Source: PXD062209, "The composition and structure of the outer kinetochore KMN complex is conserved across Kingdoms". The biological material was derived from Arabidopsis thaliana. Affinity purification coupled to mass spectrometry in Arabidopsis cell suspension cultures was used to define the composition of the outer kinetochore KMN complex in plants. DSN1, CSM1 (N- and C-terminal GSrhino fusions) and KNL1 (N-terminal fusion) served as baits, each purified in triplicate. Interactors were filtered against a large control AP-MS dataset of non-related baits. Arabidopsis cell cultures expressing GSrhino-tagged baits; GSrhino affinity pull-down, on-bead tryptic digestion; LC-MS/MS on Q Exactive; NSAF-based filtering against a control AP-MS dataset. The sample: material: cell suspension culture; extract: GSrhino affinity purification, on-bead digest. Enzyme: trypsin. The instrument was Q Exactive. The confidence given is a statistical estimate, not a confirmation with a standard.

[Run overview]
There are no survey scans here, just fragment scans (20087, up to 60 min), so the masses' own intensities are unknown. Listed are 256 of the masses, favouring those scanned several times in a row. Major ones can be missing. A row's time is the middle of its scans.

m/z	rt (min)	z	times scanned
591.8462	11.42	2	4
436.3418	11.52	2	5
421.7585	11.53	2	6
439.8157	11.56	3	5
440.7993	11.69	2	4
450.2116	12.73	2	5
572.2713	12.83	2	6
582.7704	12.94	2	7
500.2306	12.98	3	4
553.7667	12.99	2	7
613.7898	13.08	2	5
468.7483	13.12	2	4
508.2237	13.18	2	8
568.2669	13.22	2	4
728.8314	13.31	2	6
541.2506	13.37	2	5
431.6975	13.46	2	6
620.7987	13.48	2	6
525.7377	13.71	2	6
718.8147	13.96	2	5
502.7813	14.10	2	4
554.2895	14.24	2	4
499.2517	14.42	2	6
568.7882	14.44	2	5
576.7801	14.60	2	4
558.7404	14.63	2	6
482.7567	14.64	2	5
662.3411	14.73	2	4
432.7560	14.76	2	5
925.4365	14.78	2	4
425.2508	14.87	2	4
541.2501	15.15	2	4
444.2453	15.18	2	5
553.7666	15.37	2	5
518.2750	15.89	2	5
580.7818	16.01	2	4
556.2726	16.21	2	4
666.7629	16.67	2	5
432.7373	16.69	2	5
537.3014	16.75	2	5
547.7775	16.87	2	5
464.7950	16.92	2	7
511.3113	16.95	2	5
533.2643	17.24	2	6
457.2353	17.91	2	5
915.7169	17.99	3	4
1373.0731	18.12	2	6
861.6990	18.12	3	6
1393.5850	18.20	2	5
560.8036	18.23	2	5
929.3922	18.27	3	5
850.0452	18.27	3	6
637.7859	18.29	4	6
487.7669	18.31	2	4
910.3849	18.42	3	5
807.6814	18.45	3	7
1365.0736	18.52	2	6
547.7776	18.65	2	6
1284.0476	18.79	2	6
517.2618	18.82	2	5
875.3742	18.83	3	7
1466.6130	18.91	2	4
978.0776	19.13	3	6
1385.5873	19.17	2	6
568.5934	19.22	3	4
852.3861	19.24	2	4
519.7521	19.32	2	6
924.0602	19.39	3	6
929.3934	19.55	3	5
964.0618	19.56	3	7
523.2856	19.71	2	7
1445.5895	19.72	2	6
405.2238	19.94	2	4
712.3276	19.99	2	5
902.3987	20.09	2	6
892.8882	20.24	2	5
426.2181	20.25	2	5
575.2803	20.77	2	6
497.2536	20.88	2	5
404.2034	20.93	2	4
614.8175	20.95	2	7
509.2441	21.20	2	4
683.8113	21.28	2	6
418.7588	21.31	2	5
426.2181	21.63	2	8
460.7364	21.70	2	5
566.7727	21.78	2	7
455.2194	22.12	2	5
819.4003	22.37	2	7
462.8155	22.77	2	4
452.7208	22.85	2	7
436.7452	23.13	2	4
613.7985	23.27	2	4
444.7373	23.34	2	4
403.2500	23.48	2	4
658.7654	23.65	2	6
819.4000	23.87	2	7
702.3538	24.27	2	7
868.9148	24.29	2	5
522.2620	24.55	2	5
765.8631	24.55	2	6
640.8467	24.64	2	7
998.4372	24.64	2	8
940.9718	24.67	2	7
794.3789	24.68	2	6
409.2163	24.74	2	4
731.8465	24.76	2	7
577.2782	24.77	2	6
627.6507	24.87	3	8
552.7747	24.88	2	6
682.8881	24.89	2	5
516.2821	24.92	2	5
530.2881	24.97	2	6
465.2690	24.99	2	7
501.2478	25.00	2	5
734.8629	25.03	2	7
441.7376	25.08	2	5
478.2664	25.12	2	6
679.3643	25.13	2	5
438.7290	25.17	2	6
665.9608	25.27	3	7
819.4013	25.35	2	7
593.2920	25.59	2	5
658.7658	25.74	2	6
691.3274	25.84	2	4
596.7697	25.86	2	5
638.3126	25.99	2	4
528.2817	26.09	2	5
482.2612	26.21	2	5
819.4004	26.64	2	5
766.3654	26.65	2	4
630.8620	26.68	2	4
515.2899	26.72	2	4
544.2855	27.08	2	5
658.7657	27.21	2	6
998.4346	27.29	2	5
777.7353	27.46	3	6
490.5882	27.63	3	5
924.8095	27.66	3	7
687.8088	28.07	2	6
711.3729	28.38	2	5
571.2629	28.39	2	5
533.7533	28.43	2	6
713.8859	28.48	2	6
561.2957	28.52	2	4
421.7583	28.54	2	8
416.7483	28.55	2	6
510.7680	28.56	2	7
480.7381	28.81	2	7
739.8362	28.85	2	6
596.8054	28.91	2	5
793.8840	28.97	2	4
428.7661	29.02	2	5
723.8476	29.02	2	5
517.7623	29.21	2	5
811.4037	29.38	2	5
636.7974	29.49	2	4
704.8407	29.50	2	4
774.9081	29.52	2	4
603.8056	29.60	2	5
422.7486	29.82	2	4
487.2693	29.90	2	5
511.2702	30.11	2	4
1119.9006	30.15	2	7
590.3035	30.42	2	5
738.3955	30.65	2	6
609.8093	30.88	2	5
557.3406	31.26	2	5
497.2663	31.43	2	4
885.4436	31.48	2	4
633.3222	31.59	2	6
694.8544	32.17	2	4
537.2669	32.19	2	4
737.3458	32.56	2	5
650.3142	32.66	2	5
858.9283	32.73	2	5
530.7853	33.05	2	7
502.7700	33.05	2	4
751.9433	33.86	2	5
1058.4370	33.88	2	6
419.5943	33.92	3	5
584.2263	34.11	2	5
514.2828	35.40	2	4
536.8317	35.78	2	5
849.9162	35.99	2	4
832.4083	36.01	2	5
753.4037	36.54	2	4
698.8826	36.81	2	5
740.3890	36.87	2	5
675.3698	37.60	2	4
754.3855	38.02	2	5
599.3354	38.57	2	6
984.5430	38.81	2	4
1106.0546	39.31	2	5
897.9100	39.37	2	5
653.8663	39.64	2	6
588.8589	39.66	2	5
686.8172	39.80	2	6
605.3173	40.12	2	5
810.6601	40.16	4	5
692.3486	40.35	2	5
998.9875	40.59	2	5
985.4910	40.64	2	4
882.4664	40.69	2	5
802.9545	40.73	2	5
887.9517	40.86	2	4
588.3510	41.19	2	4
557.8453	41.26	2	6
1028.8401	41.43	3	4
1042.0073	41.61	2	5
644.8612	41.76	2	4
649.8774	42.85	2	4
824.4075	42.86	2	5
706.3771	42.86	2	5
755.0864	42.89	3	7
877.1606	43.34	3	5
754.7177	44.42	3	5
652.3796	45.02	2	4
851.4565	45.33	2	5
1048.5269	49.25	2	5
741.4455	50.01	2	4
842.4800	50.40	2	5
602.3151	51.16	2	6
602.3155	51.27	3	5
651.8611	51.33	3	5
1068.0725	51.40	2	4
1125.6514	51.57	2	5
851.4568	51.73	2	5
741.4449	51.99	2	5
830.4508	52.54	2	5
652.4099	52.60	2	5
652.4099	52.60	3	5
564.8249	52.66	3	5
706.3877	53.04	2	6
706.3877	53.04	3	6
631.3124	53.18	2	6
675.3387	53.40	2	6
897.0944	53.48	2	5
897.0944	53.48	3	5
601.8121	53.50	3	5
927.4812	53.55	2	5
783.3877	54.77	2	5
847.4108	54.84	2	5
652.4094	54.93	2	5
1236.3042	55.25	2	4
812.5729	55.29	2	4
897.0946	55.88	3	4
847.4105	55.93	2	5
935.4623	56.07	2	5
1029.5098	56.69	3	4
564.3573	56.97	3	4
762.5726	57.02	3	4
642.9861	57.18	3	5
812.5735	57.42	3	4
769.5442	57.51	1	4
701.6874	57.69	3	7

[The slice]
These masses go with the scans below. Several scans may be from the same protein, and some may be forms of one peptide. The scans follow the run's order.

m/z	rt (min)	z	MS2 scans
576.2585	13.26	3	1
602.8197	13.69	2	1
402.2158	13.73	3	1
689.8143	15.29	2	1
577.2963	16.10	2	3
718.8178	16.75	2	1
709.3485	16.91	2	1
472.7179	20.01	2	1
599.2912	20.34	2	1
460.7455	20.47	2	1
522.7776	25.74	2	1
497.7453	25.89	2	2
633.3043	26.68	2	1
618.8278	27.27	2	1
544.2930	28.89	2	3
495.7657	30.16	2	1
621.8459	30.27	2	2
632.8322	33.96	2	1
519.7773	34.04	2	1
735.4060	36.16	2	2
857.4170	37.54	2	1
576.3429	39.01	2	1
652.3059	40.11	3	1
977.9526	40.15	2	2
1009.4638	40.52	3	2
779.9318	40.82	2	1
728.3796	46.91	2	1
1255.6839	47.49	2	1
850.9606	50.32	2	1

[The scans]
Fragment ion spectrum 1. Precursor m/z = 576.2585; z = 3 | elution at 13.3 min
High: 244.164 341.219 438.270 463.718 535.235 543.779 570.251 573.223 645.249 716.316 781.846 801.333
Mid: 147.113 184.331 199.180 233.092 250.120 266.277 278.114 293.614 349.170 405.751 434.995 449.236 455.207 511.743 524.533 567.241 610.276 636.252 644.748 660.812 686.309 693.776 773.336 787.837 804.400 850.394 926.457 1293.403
Interpretation: YNQTHYDHDNPPPK as its M+1 isotope
Estimated confidence: fairly confident, 90%
Assignments: 781.846 (y13(2+)), 438.270 (y4), 570.251 (precursor-NH3(3+)), 645.249 (b10(2+)+i), 716.316 (y12-NH3(2+)), 341.219 (y3), 244.164 (y2), 644.748 (b10(2+)), 610.276 (y10(2+)), 147.113 (y1), 773.336 (y13-NH3(2+)), 660.812 (y11(2+)), 804.400 (y7), 278.114 (b2), 250.120 (a2)

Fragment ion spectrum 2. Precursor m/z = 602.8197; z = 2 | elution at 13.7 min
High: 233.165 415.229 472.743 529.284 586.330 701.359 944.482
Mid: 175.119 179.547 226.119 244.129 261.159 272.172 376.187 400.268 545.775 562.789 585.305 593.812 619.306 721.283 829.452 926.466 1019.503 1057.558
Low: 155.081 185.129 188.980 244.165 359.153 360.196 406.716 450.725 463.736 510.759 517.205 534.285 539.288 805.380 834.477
Interpretation: FLDKDGEKPR
Estimated confidence: confident, 99%
Assignments: 944.482 (y8), 472.743 (y8(2+)), 701.359 (y6), 586.330 (y5), 529.284 (y9(2+)), 233.165 (a2), 415.229 (y7(2+)), 829.452 (y7), 593.812 (precursor-H2O(2+)), 272.172 (y2), 244.129 (internal DK), 400.268 (y3), 376.187 (b3), 619.306 (b5), 261.159 (b2), 926.466 (y8-H2O), 175.119 (y1), 1057.558 (y9), 463.736 (y8-H2O(2+)), 359.153 (internal DKD), 406.716 (y7-NH3(2+))

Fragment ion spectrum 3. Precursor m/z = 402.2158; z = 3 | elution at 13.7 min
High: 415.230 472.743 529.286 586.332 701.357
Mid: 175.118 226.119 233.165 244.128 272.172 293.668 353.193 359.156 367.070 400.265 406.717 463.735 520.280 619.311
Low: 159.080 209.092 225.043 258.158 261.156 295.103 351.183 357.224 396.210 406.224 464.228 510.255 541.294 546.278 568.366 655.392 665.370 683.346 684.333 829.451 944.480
The same neutral mass as scan 2, in a different charge state and at about the same time. The peaks in common include scan 2's y3, y5, y6, y7, y7(2+), y8, y8(2+) and y9(2+).
Interpretation: FLDKDGEKPR
Estimated confidence: confident, 99%
Assignments: 472.743 (y8(2+)), 529.286 (y9(2+)), 701.357 (y6), 415.230 (y7(2+)), 586.332 (y5), 233.165 (a2), 272.172 (y2), 463.735 (y8-H2O(2+)), 400.265 (y3), 520.280 (y9-H2O(2+)), 293.668 (y5(2+)), 175.118 (y1), 244.128 (b4-NH3(2+)), 406.717 (y7-NH3(2+)), 359.156 (internal DKD), 353.193 (y9(3+)), 619.311 (b5), 944.480 (y8), 351.183 (y6(2+)), 406.224 (y7-H2O(2+)), 829.451 (y7), 684.333 (y6-NH3), 464.228 (y8-NH3(2+)), 396.210 (precursor-H2O(3+)), 683.346 (y6-H2O)

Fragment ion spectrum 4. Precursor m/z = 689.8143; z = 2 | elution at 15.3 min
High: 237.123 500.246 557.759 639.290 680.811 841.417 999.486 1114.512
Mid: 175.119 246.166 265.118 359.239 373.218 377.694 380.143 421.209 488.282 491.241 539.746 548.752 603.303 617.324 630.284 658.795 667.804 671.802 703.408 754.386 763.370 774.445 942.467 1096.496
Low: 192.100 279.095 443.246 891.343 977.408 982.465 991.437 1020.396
Interpretation: TYDGTSHEELAR
Estimated confidence: confident, 99%
Assignments: 1114.512 (y10), 237.123 (a2), 557.759 (y10(2+)), 500.246 (y9(2+)), 680.811 (precursor-H2O(2+)), 999.486 (y9), 841.417 (y7), 639.290 (y11(2+)), 754.386 (y6), 617.324 (y5), 175.119 (y1), 488.282 (y4), 265.118 (b2), 548.752 (y10-H2O(2+)), 377.694 (y6(2+)), 359.239 (y3), 942.467 (y8), 630.284 (y11-H2O(2+)), 380.143 (b3), 1096.496 (y10-H2O), 491.241 (y9-H2O(2+)), 421.209 (y7(2+)), 1020.396 (b9), 891.343 (b8), 982.465 (y9-NH3), 279.095 (internal YD)

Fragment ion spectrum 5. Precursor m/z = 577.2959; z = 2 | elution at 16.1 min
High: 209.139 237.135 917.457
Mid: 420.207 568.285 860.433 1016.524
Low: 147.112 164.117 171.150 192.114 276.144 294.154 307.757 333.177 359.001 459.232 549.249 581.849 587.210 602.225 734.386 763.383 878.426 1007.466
Interpretation: HVGPTLESGEK
Estimated confidence: confident, 99%
Assignments: 917.457 (y9), 209.139 (a2), 237.135 (b2), 1016.524 (y10), 860.433 (y8), 420.207 (y4), 568.285 (precursor-H2O(2+)), 1007.466 (b10), 734.386 (b7), 147.112 (y1), 549.249 (y5), 878.426 (b9), 276.144 (b3-H2O), 763.383 (y7), 459.232 (y9(2+)), 333.177 (y3), 294.154 (b3)

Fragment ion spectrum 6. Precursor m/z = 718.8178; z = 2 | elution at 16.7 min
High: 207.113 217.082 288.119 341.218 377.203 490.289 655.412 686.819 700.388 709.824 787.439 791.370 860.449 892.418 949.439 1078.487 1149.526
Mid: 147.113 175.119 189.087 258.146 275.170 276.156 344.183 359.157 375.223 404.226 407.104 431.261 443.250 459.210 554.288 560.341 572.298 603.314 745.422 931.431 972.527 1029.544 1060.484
Interpretation: SEAAEGTGMGDGVGAK
Estimated confidence: confident, 99%
Assignments: 949.439 (y11), 288.119 (b3), 217.082 (b2), 791.370 (y9), 1078.487 (y12), 1149.526 (y13), 892.418 (y10), 431.261 (y5), 603.314 (y7), 258.146 (y3-NH3), 275.170 (y3), 931.431 (y11-H2O), 359.157 (b4), 189.087 (a2), 147.113 (y1)

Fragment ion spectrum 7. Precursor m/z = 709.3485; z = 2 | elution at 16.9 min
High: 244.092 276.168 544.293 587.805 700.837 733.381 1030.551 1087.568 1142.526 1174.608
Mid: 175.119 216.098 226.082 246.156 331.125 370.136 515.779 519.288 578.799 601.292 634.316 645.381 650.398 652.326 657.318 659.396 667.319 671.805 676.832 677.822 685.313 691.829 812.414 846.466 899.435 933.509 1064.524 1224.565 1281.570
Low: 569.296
Interpretation: NESGPSIVDKDTR
Estimated confidence: confident, 99%
Assignments: 276.168 (y2), 1174.608 (y11), 587.805 (y11(2+)), 1030.551 (y9), 700.837 (precursor-NH3(2+)), 1142.526 (b11), 1087.568 (y10), 733.381 (y6), 244.092 (b2), 544.293 (y10(2+)), 634.316 (y5), 519.288 (y4), 216.098 (a2), 652.326 (y12(2+)), 515.779 (y9(2+)), 226.082 (b2-H2O), 657.318 (a7), 175.119 (y1), 331.125 (b3), 846.466 (y7), 370.136 (b4-H2O), 578.799 (y11-H2O(2+)), 685.313 (b7)

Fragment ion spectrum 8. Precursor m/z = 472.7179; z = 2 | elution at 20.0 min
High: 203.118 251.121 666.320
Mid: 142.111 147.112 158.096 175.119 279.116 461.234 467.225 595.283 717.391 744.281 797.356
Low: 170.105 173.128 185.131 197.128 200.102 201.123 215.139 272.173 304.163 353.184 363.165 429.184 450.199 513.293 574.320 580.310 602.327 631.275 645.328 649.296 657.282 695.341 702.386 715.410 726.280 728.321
Interpretation: FMAQYER
Estimated confidence: confident, 99%
Assignments: 666.320 (y5), 251.121 (a2), 797.356 (y6), 595.283 (y4), 175.119 (y1), 467.225 (y3), 279.116 (b2), 450.199 (y3-NH3), 649.296 (y5-NH3), 200.102 (internal AQ), 304.163 (y2), 363.165 (internal AQY)

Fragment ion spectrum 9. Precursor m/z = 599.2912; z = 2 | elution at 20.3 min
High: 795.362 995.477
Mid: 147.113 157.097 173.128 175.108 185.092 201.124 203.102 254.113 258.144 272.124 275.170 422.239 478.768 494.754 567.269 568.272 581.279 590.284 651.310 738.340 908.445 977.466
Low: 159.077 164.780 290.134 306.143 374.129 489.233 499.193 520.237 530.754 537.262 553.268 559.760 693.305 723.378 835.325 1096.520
Interpretation: TTSLGSNDFQK
Estimated confidence: confident, 99%
Assignments: 795.362 (y7), 995.477 (y9), 908.445 (y8), 272.124 (b3-H2O), 175.108 (a2), 173.128 (internal SL-CO), 738.340 (y6), 185.092 (b2-H2O), 590.284 (precursor-H2O(2+)), 203.102 (b2), 422.239 (y3), 258.144 (y2-NH3), 977.466 (y9-H2O), 147.113 (y1), 651.310 (y5), 201.124 (internal SL), 275.170 (y2), 1096.520 (y10), 374.129 (internal GSND), 520.237 (y4-NH3), 537.262 (y4), 489.233 (y9-H2O(2+)), 290.134 (b3)

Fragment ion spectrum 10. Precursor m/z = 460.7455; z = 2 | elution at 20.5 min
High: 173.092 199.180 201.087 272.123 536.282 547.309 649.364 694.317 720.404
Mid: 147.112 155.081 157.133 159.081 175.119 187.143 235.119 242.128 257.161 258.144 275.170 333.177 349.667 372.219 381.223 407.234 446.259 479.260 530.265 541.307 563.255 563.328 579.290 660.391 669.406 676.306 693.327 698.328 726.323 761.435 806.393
Interpretation: AEAIGGFQK
Estimated confidence: confident, 99%
Assignments: 720.404 (y7), 536.282 (y5), 201.087 (b2), 173.092 (a2), 649.364 (y6), 272.123 (b3), 258.144 (y2-NH3), 147.112 (y1), 275.170 (y2), 479.260 (y4), 257.161 (y2-H2O)

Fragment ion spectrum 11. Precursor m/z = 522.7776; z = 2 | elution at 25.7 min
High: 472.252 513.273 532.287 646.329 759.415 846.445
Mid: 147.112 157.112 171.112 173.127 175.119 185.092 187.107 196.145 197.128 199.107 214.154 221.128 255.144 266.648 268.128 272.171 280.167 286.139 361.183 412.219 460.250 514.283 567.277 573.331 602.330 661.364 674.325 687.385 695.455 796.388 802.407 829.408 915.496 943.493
Interpretation: TPSINPYPR
Estimated confidence: confident, 99%
Assignments: 846.445 (y7), 532.287 (y4), 646.329 (y5), 472.252 (y8(2+)), 759.415 (y6), 171.112 (a2), 199.107 (b2), 286.139 (b3), 268.128 (b3-H2O), 175.119 (y1), 272.171 (y2), 255.144 (y2-NH3), 185.092 (internal PS), 943.493 (y8), 412.219 (internal PSIN), 266.648 (y4(2+))

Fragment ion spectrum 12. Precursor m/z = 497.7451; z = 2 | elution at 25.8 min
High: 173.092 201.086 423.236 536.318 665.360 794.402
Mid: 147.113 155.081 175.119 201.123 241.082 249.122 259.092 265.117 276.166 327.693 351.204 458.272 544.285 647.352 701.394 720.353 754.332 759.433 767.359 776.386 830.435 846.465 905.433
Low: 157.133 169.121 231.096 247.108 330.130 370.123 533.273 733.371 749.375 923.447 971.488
Interpretation: AEEELFTR
Estimated confidence: confident, 99%
Assignments: 794.402 (y6), 665.360 (y5), 536.318 (y4), 173.092 (a2), 423.236 (y3), 201.086 (b2), 175.119 (y1), 776.386 (y6-H2O), 276.166 (y2), 241.082 (internal EE-H2O), 249.122 (internal FT), 905.433 (y7-H2O), 259.092 (internal EE), 647.352 (y5-H2O), 231.096 (internal EE-CO), 923.447 (y7), 330.130 (b3)

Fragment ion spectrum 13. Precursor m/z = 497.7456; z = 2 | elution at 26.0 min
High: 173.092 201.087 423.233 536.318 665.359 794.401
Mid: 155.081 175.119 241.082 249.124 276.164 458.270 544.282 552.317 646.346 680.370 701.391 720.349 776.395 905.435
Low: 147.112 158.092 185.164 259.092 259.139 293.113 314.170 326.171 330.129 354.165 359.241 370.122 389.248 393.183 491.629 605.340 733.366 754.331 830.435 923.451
The same precursor as scan 12 and at about the same time. Recurring here: scan 12's b3, y1, y2, y3, y4, y5, y6 and y7.
Interpretation: AEEELFTR
Estimated confidence: confident, 99%
Assignments: 794.401 (y6), 173.092 (a2), 665.359 (y5), 536.318 (y4), 423.233 (y3), 201.087 (b2), 175.119 (y1), 276.164 (y2), 776.395 (y6-H2O), 249.124 (internal FT), 905.435 (y7-H2O), 241.082 (internal EE-H2O), 923.451 (y7), 330.129 (b3), 259.092 (internal EE), 259.139 (y2-NH3), 158.092 (y1-NH3)

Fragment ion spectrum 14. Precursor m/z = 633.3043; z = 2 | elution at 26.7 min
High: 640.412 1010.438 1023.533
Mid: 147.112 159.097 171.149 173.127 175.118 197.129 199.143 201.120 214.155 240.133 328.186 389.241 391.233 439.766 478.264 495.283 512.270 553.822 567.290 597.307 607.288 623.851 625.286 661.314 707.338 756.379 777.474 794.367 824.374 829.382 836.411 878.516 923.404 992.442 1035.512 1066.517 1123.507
Interpretation: AAISESNDSPFK
Estimated confidence: confident, 99%
Assignments: 1010.438 (y9), 794.367 (y7), 923.404 (y8), 478.264 (y4), 391.233 (y3), 1123.507 (y10), 147.112 (y1), 707.338 (y6), 992.442 (y9-H2O)

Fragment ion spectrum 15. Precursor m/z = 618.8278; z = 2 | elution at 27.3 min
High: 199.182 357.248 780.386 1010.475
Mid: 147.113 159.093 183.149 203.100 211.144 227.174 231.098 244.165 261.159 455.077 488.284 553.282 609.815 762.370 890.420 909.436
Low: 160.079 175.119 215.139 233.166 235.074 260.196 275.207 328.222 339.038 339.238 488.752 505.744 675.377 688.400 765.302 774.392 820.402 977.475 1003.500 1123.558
Interpretation: LITEYENQVK
Estimated confidence: confident, 99%
Assignments: 1010.475 (y8), 199.182 (a2), 780.386 (y6), 909.436 (y7), 147.113 (y1), 227.174 (b2), 762.370 (y6-H2O), 203.100 (internal TE-CO), 553.282 (y9-H2O(2+)), 609.815 (precursor-H2O(2+)), 231.098 (internal TE), 488.284 (y4), 1123.558 (y9), 505.744 (y8(2+)), 215.139 (internal IT), 328.222 (b3)

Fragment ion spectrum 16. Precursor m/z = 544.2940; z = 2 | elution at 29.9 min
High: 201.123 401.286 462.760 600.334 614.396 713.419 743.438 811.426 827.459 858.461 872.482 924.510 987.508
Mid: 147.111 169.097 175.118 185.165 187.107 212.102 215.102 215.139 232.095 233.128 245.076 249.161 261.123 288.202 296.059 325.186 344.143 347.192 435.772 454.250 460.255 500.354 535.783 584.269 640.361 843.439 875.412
Interpretation: YPNLGPVAEK
Estimated confidence: fairly confident, 95%
Assignments: 462.760 (y9(2+)), 600.334 (y6), 827.459 (y8), 713.419 (y7), 924.510 (y9), 454.250 (y9-NH3(2+)), 535.783 (precursor-NH3(2+)), 147.111 (y1), 233.128 (a2), 325.186 (internal PNL), 347.192 (y3), 261.123 (b2)
Probably mixed in: VDEENVLIR, charge 2, m/z 543.79; its peaks: 175.118 (y1), 215.102 (b2), 288.202 (y2), 344.143 (b3), 401.286 (y3), 500.354 (y4), 614.396 (y5), 743.438 (y6), 872.482 (y7), 987.508 (y8)

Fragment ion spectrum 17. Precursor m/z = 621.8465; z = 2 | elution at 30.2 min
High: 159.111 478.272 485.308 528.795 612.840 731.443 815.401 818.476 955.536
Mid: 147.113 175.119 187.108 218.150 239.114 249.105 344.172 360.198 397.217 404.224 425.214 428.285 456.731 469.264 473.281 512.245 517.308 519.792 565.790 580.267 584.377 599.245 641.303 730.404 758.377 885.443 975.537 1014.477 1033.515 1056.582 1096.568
Interpretation: SVTHSFVGPLAK
Estimated confidence: confident, 99%
Assignments: 818.476 (y8), 528.795 (y10(2+)), 478.272 (y9(2+)), 612.840 (precursor-H2O(2+)), 159.111 (a2), 815.401 (b8), 485.308 (y5), 731.443 (y7), 955.536 (y9), 1056.582 (y10), 218.150 (y2), 239.114 (internal TH), 519.792 (y10-H2O(2+)), 147.113 (y1), 758.377 (b7), 584.377 (y6), 187.108 (b2), 425.214 (b4), 512.245 (b5), 469.264 (y9-H2O(2+)), 428.285 (y4), 397.217 (a4), 1096.568 (b11), 456.731 (b9(2+)), 641.303 (b6-H2O)

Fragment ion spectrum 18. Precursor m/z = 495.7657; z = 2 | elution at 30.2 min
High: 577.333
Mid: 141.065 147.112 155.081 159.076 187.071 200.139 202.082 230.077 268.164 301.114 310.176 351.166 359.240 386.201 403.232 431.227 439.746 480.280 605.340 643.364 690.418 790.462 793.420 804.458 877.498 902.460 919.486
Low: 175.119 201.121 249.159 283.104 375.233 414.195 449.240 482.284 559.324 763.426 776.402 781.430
Interpretation: ADNLPGLYK
Estimated confidence: confident, 99%
Assignments: 577.333 (y5), 301.114 (b3), 804.458 (y7), 310.176 (y2), 268.164 (internal LPG), 690.418 (y6), 187.071 (b2), 480.280 (y4), 431.227 (internal PGLY), 902.460 (y8-NH3), 919.486 (y8), 230.077 (internal DN), 386.201 (a4), 202.082 (internal DN-CO), 159.076 (a2), 147.112 (y1), 155.081 (internal PG), 414.195 (b4), 283.104 (b3-H2O)

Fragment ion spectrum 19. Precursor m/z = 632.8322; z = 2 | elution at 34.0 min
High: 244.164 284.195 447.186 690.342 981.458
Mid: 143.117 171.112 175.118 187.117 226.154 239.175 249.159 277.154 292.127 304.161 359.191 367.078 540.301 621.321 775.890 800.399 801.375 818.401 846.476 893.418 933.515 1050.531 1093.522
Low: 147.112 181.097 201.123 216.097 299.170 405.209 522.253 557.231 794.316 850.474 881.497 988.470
Interpretation: GLLYQPAYDPK
Estimated confidence: confident, 99%
Assignments: 690.342 (y6), 447.186 (internal PAYD), 244.164 (y2), 981.458 (y8), 284.195 (b3), 143.117 (a2), 801.375 (y7-NH3), 171.112 (b2), 818.401 (y7), 249.159 (internal LY-CO), 292.127 (internal YQ), 226.154 (y2-H2O), 277.154 (internal LY), 359.191 (y3), 522.253 (y4), 405.209 (internal LYQ), 147.112 (y1)

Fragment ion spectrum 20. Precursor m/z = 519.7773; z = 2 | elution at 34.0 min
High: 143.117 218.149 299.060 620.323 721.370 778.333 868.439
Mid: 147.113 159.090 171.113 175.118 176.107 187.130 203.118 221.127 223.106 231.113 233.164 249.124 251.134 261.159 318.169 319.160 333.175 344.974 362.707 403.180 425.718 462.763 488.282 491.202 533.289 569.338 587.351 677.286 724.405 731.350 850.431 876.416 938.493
Interpretation: GLFTSSLDAK
Estimated confidence: confident, 99%
Assignments: 721.370 (y7), 868.439 (y8), 620.323 (y6), 143.117 (a2), 218.149 (y2), 233.164 (internal LF-CO), 147.113 (y1), 533.289 (y5), 221.127 (internal FT-CO), 249.124 (internal FT), 850.431 (y8-H2O), 425.718 (y8-H2O(2+)), 333.175 (y3), 171.113 (b2), 261.159 (internal LF), 231.113 (internal FT-H2O), 403.180 (internal SSLD)

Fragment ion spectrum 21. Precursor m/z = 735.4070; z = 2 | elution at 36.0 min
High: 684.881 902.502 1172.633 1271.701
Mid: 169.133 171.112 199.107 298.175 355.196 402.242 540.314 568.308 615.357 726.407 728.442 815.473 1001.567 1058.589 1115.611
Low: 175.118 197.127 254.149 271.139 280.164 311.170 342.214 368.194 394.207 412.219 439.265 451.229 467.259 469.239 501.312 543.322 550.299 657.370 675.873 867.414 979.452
Interpretation: TPVGGGVSSLNVNLR
Estimated confidence: confident, 99%
Assignments: 1172.633 (y12), 902.502 (y8), 684.881 (y14(2+)), 1271.701 (y13), 1115.611 (y11), 1058.589 (y10), 199.107 (b2), 171.112 (a2), 298.175 (b3), 815.473 (y7), 1001.567 (y9), 169.133 (internal PV-CO), 568.308 (b7), 728.442 (y6), 615.357 (y5), 355.196 (b4), 540.314 (a7), 402.242 (y3), 197.127 (internal PV), 451.229 (b6-H2O), 271.139 (internal VGGG), 175.118 (y1), 501.312 (y4), 280.164 (b3-H2O), 550.299 (b7-H2O), 412.219 (b5), 469.239 (b6), 675.873 (y14-H2O(2+)), 467.259 (internal PVGGGV), 254.149 (internal PVG), 394.207 (b5-H2O), 311.170 (internal PVGG), 368.194 (internal PVGGG)

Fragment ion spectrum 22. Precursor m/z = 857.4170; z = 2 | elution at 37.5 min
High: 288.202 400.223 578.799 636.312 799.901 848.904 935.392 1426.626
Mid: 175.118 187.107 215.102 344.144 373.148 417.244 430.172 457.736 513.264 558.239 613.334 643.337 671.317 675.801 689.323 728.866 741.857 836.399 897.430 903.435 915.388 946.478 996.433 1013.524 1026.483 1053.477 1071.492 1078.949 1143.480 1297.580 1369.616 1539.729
Interpretation: DVLDDLEDRPEEIR
Estimated confidence: confident, 99%
Assignments: 636.312 (y10(2+)), 799.901 (y13(2+)), 578.799 (y9(2+)), 288.202 (y2), 1426.626 (b12), 848.904 (precursor-NH3(2+)), 643.337 (y5), 175.118 (y1), 457.736 (y7(2+)), 1026.483 (y8-NH3), 1071.492 (b9), 1297.580 (b11), 187.107 (a2), 417.244 (y3), 215.102 (b2), 1053.477 (b9-H2O), 1369.616 (y11-NH3), 915.388 (b8), 344.144 (internal LDD), 741.857 (y12-NH3(2+)), 558.239 (b5), 671.317 (b6)

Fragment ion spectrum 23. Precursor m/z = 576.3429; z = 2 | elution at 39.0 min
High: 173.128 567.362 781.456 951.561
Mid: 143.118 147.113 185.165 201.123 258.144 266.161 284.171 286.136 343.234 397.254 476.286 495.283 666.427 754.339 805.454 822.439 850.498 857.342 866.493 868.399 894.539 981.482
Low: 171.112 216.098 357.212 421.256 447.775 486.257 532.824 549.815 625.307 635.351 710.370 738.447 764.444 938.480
Interpretation: SLGLDVGLLHK
Estimated confidence: confident, 99%
Assignments: 951.561 (y9), 173.128 (a2), 781.456 (y7), 567.362 (y5), 258.144 (b3), 201.123 (b2), 284.171 (y2), 666.427 (y6), 476.286 (y9(2+)), 143.118 (internal LG-CO), 894.539 (y8), 397.254 (y3), 266.161 (y2-H2O), 147.113 (y1), 850.498 (b9-H2O), 532.824 (y10(2+)), 171.112 (internal LG), 447.775 (y8(2+)), 421.256 (internal GLLH), 486.257 (b5)

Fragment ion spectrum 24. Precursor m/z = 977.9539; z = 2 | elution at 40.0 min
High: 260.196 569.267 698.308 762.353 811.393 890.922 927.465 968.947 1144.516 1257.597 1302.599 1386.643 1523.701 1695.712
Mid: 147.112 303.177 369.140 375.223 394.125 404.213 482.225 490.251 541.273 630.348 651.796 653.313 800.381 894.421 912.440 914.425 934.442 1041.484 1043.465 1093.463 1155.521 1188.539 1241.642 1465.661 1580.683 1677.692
Interpretation: SSSGLHELTENFYDDIK
Estimated confidence: confident, 99%
Assignments: 968.947 (precursor-H2O(2+)), 762.353 (y12(2+)), 1695.712 (b15), 1386.643 (y11), 1257.597 (y10), 260.196 (y2), 698.308 (b7), 569.267 (b6), 1144.516 (y9), 1523.701 (y12), 811.393 (b8), 890.922 (y15(2+)), 1302.599 (b12), 147.112 (y1), 1155.521 (b11), 914.425 (y7), 375.223 (y3), 1580.683 (b14), 541.273 (a6), 1043.465 (y8), 1041.484 (b10), 490.251 (y4), 653.313 (y5), 912.440 (b9), 651.796 (b12(2+)), 800.381 (y6), 1677.692 (b15-H2O), 894.421 (b9-H2O), 934.442 (y16(2+)), 394.125 (internal YDD), 1465.661 (b13)

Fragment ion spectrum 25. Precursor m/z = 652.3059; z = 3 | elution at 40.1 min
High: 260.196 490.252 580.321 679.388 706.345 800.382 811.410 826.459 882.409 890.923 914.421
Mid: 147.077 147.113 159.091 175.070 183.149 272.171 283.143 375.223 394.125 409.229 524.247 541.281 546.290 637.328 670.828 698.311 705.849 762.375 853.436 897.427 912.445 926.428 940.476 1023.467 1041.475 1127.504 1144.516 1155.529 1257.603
The same neutral mass as scan 24, in a different charge state and at about the same time. The peaks in common include scan 24's y2, y3, y4, y6, y7, y9, y10 and y15(2+).
Interpretation: SSSGLHELTENFYDDIK
Estimated confidence: confident, 99%
Assignments: 260.196 (y2), 800.382 (y6), 890.923 (y15(2+)), 914.421 (y7), 882.409 (y15-NH3(2+)), 490.252 (y4), 147.077 (a2), 1041.475 (b10), 175.070 (b2), 1155.529 (b11), 394.125 (internal YDD), 912.445 (b9), 698.311 (b7), 1144.516 (y9), 147.113 (y1), 375.223 (y3), 1127.504 (y9-NH3), 1257.603 (y10), 1023.467 (b10-H2O)

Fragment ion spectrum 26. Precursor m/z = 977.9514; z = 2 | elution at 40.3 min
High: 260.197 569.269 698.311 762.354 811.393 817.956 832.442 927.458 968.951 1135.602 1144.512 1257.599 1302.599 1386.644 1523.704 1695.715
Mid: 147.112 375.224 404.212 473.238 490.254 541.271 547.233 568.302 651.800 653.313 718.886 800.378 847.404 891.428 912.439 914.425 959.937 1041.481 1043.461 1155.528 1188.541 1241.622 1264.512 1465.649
Same precursor as scan 24 and at about the same time. Shared peaks include scan 24's y6, y7, y8, y9, y10, y11, y12 and y12(2+).
Interpretation: SSSGLHELTENFYDDIK
Estimated confidence: confident, 99%
Assignments: 762.354 (y12(2+)), 968.951 (precursor-H2O(2+)), 1695.715 (b15), 1386.644 (y11), 260.197 (y2), 1257.599 (y10), 698.311 (b7), 1523.704 (y12), 1144.512 (y9), 811.393 (b8), 569.269 (b6), 1302.599 (b12), 1041.481 (b10), 1155.528 (b11), 541.271 (a6), 147.112 (y1), 912.439 (b9), 375.224 (y3), 653.313 (y5), 1465.649 (b13), 847.404 (y14(2+)), 1043.461 (y8), 651.800 (b12(2+)), 914.425 (y7), 490.254 (y4), 800.378 (y6)

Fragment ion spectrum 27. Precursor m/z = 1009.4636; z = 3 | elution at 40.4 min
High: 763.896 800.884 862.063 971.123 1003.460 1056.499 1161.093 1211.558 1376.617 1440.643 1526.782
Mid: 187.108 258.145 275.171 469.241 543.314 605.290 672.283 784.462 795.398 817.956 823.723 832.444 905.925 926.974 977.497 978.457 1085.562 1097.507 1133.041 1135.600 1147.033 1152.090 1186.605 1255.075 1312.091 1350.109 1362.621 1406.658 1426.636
Interpretation: DVLDDLEDRPEEIRDYYGVESNEQK
Estimated confidence: confident, 99%
Assignments: 1003.460 (precursor-H2O(3+)), 1376.617 (b23(2+)), 1440.643 (b24(2+)), 1056.499 (y17(2+)), 1211.558 (b20(2+)), 971.123 (y24(3+)), 800.884 (y13(2+)), 1312.091 (b22(2+)), 1147.033 (b19(2+)), 905.925 (b15(2+)), 1426.636 (b12), 1255.075 (b21(2+)), 187.108 (a2), 1350.109 (y22(2+)), 258.145 (y2-NH3), 1406.658 (y23(2+)), 978.457 (y16(2+)), 275.171 (y2), 1097.507 (b18(2+)), 605.290 (y5)

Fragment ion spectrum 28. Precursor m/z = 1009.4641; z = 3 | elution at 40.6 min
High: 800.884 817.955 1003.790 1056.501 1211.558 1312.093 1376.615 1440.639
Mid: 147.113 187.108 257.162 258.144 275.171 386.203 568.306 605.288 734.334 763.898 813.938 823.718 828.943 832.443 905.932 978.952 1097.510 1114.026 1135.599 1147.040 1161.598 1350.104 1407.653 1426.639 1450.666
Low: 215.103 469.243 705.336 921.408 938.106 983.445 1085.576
Same precursor as scan 27 and at about the same time. Recurring here: that scan's b22(2+), b23(2+), b24(2+), y2, y5, y13(2+), y17(2+) and y22(2+).
Interpretation: DVLDDLEDRPEEIRDYYGVESNEQK
Estimated confidence: confident, 99%
Assignments: 1003.790 (precursor-NH3(3+)), 1376.615 (b23(2+)), 1440.639 (b24(2+)), 1211.558 (b20(2+)), 1056.501 (y17(2+)), 800.884 (y13(2+)), 1312.093 (b22(2+)), 1426.639 (b12), 1147.040 (b19(2+)), 187.108 (a2), 1350.104 (y22(2+)), 905.932 (b15(2+)), 258.144 (y2-NH3), 1097.510 (b18(2+)), 275.171 (y2), 978.952 (b16-NH3(2+)), 605.288 (y5), 257.162 (y2-H2O), 147.113 (y1), 734.334 (y6), 1114.026 (y18(2+)), 386.203 (y3-H2O), 938.106 (y23(3+)), 215.103 (b2), 921.408 (y15-NH3(2+))

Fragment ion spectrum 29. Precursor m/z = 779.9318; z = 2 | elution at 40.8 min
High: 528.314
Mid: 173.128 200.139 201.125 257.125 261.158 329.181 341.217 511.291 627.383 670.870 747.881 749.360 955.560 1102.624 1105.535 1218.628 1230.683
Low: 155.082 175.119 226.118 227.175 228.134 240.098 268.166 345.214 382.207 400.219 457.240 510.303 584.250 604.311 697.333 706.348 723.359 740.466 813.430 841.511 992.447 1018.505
Interpretation: SLQQFNTLVPGINK
Estimated confidence: confident, 99%
Assignments: 528.314 (y5), 1102.624 (y10), 173.128 (a2), 261.158 (y2), 1230.683 (y11), 955.560 (y9), 627.383 (y6), 670.870 (y12-H2O(2+)), 329.181 (b3), 201.125 (b2), 257.125 (internal QQ), 511.291 (y5-NH3), 200.139 (internal IN-CO), 228.134 (internal IN), 382.207 (internal PGIN), 841.511 (y8), 740.466 (y7), 457.240 (b4), 604.311 (b5), 268.166 (internal PGI), 155.082 (internal PG)

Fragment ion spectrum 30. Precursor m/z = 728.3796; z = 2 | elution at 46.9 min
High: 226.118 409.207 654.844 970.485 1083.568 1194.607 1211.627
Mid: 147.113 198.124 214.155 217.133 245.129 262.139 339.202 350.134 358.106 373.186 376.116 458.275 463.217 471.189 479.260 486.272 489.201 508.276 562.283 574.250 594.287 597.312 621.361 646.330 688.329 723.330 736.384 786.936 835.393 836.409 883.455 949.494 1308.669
Interpretation: FPQISFDLVFDK
Estimated confidence: confident, 99%
Assignments: 654.844 (y11(2+)), 970.485 (y8), 1083.568 (y9), 409.207 (y3), 226.118 (internal PQ), 1211.627 (y10), 1194.607 (b10), 373.186 (b3), 646.330 (y11-NH3(2+)), 262.139 (y2), 883.455 (y7), 217.133 (a2), 597.312 (y10-H2O(2+)), 621.361 (y5), 508.276 (y4), 339.202 (internal PQI), 245.129 (b2), 736.384 (y6), 463.217 (internal ISFD), 147.113 (y1), 350.134 (internal SFD), 458.275 (a4), 486.272 (b4), 1308.669 (y11), 688.329 (internal PQISFD), 835.393 (b7), 198.124 (internal PQ-CO)

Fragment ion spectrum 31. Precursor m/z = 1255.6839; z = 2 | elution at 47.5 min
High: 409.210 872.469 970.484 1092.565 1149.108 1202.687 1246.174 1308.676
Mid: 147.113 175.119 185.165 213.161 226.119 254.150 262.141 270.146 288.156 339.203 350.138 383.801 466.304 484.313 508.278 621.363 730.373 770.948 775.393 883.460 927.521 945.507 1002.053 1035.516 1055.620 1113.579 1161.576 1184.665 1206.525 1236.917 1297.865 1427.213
Compared with scan 30, the neutral mass is about 1054.61 Da heavier. The peaks in common include scan 30's y1, y2, y3, y4, y5, y7, y8 and y11.
Interpretation: LVIGTLSQDKFPQISFDLVFDK
Estimated confidence: confident, 99%
Assignments: 1308.676 (y11), 1202.687 (b11), 409.210 (y3), 970.484 (y8), 945.507 (b17(2+)), 621.363 (y5), 508.278 (y4), 1002.053 (b18(2+)), 213.161 (b2), 770.948 (b14(2+)), 1184.665 (b11-H2O), 466.304 (b5-H2O), 262.141 (y2), 1055.620 (b10), 927.521 (b9), 883.460 (y7), 226.119 (internal PQ), 339.203 (internal PQI), 185.165 (a2), 350.138 (internal SFD), 484.313 (b5), 147.113 (y1)

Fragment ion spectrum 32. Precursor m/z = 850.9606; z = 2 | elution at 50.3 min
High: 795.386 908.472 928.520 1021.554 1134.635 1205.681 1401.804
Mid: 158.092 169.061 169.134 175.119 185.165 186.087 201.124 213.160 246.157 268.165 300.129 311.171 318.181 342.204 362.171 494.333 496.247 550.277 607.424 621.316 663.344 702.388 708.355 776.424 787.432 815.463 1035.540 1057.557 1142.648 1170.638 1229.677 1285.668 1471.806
Interpretation: NANPVALLLSSAMMLR
Estimated confidence: confident, 99%
Assignments: 1401.804 (y13), 908.472 (y8), 795.386 (y7), 1021.554 (y9), 1205.681 (y11), 1134.635 (y10), 186.087 (b2), 300.129 (b3), 175.119 (y1), 169.061 (b2-NH3), 268.165 (internal PVA), 158.092 (a2), 708.355 (y6), 776.424 (b8-NH3), 621.316 (y5), 550.277 (y4), 663.344 (b7-NH3), 311.171 (internal NPV), 201.124 (internal LS), 494.333 (internal PVALL), 496.247 (b5)

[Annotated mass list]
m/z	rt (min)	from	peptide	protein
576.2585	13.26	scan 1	YNQTHYDHDNPPPK as its M+1 isotope	CTN
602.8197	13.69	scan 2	FLDKDGEKPR	hypothetical protein (A0A7G2DRZ1)
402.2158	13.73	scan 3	FLDKDGEKPR	hypothetical protein (A0A7G2DRZ1)
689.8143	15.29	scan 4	TYDGTSHEELAR	MDN1
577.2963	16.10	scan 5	HVGPTLESGEK	T23E23.10 (Q9LRA0)
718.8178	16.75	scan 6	SEAAEGTGMGDGVGAK	MDN1
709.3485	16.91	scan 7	NESGPSIVDKDTR	MDN1
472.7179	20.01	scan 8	FMAQYER	hypothetical protein (A0A7G2DRZ1)
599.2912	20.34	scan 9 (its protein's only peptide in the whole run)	TTSLGSNDFQK	non-specific serine/threonine protein kinase (A0A7G2FDB0) (rests on one peptide)
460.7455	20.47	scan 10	AEAIGGFQK	MDN1
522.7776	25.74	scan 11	TPSINPYPR	MDN1
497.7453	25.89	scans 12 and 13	AEEELFTR	hypothetical protein (A0A7G2DRZ1)
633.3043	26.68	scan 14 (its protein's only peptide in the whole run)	AAISESNDSPFK	RanBD1 domain-containing protein (A0A654FNC5) (rests on one peptide)
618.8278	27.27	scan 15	LITEYENQVK	MDN1
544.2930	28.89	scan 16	YPNLGPVAEK	MDN1
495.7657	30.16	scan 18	ADNLPGLYK	MDN1
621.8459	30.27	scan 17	SVTHSFVGPLAK	MDN1
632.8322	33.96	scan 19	GLLYQPAYDPK	MDN1
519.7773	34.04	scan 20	GLFTSSLDAK	MDN1
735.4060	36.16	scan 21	TPVGGGVSSLNVNLR	IDH2
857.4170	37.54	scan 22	DVLDDLEDRPEEIR	hypothetical protein (A0A7G2DRZ1)
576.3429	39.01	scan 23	SLGLDVGLLHK	MDN1
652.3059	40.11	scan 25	SSSGLHELTENFYDDIK	hypothetical protein (A0A7G2DRZ1)
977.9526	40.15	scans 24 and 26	SSSGLHELTENFYDDIK	hypothetical protein (A0A7G2DRZ1)
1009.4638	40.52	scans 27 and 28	DVLDDLEDRPEEIRDYYGVESNEQK	hypothetical protein (A0A7G2DRZ1)
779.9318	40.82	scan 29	SLQQFNTLVPGINK	MDN1
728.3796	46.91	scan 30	FPQISFDLVFDK	HDT2
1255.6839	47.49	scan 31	LVIGTLSQDKFPQISFDLVFDK	HDT2
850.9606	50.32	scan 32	NANPVALLLSSAMMLR	IDH2

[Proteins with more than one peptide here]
- Scans 2, 3, 8, 12, 13, 22, 24, 25, 26, 27 and 28: 6 peptides of hypothetical protein (AT9943_LOCUS623, A0A7G2DRZ1). These scans cover residues 218-242, 244-250, 254-261 and 277-303 of its 321 residues.
- Scans 4, 6, 7, 10, 11, 15, 16, 17, 18, 19, 20, 23 and 29: 13 peptides of Midasin (MDN1, A0A1P8AUY4). These scans cover residues 290-303, 513-522, 986-994, 1279-1290, 1417-1426, 2031-2039, 3176-3187, 3442-3452, 3522-3530, 3647-3656, 4105-4115, 4550-4565 and 4665-4677 of its 5400 residues.
- Scans 21 and 32: 2 peptides of Isocitrate dehydrogenase [NAD] regulatory subunit 2, mitochondrial (IDH2, P93032). These scans cover residues 102-116 and 305-320 of its 367 residues.
- Scans 30 and 31: 2 peptides of Histone deacetylase HDT2 (HDT2, Q56WH4). These scans cover residues 52-73 of its 306 residues.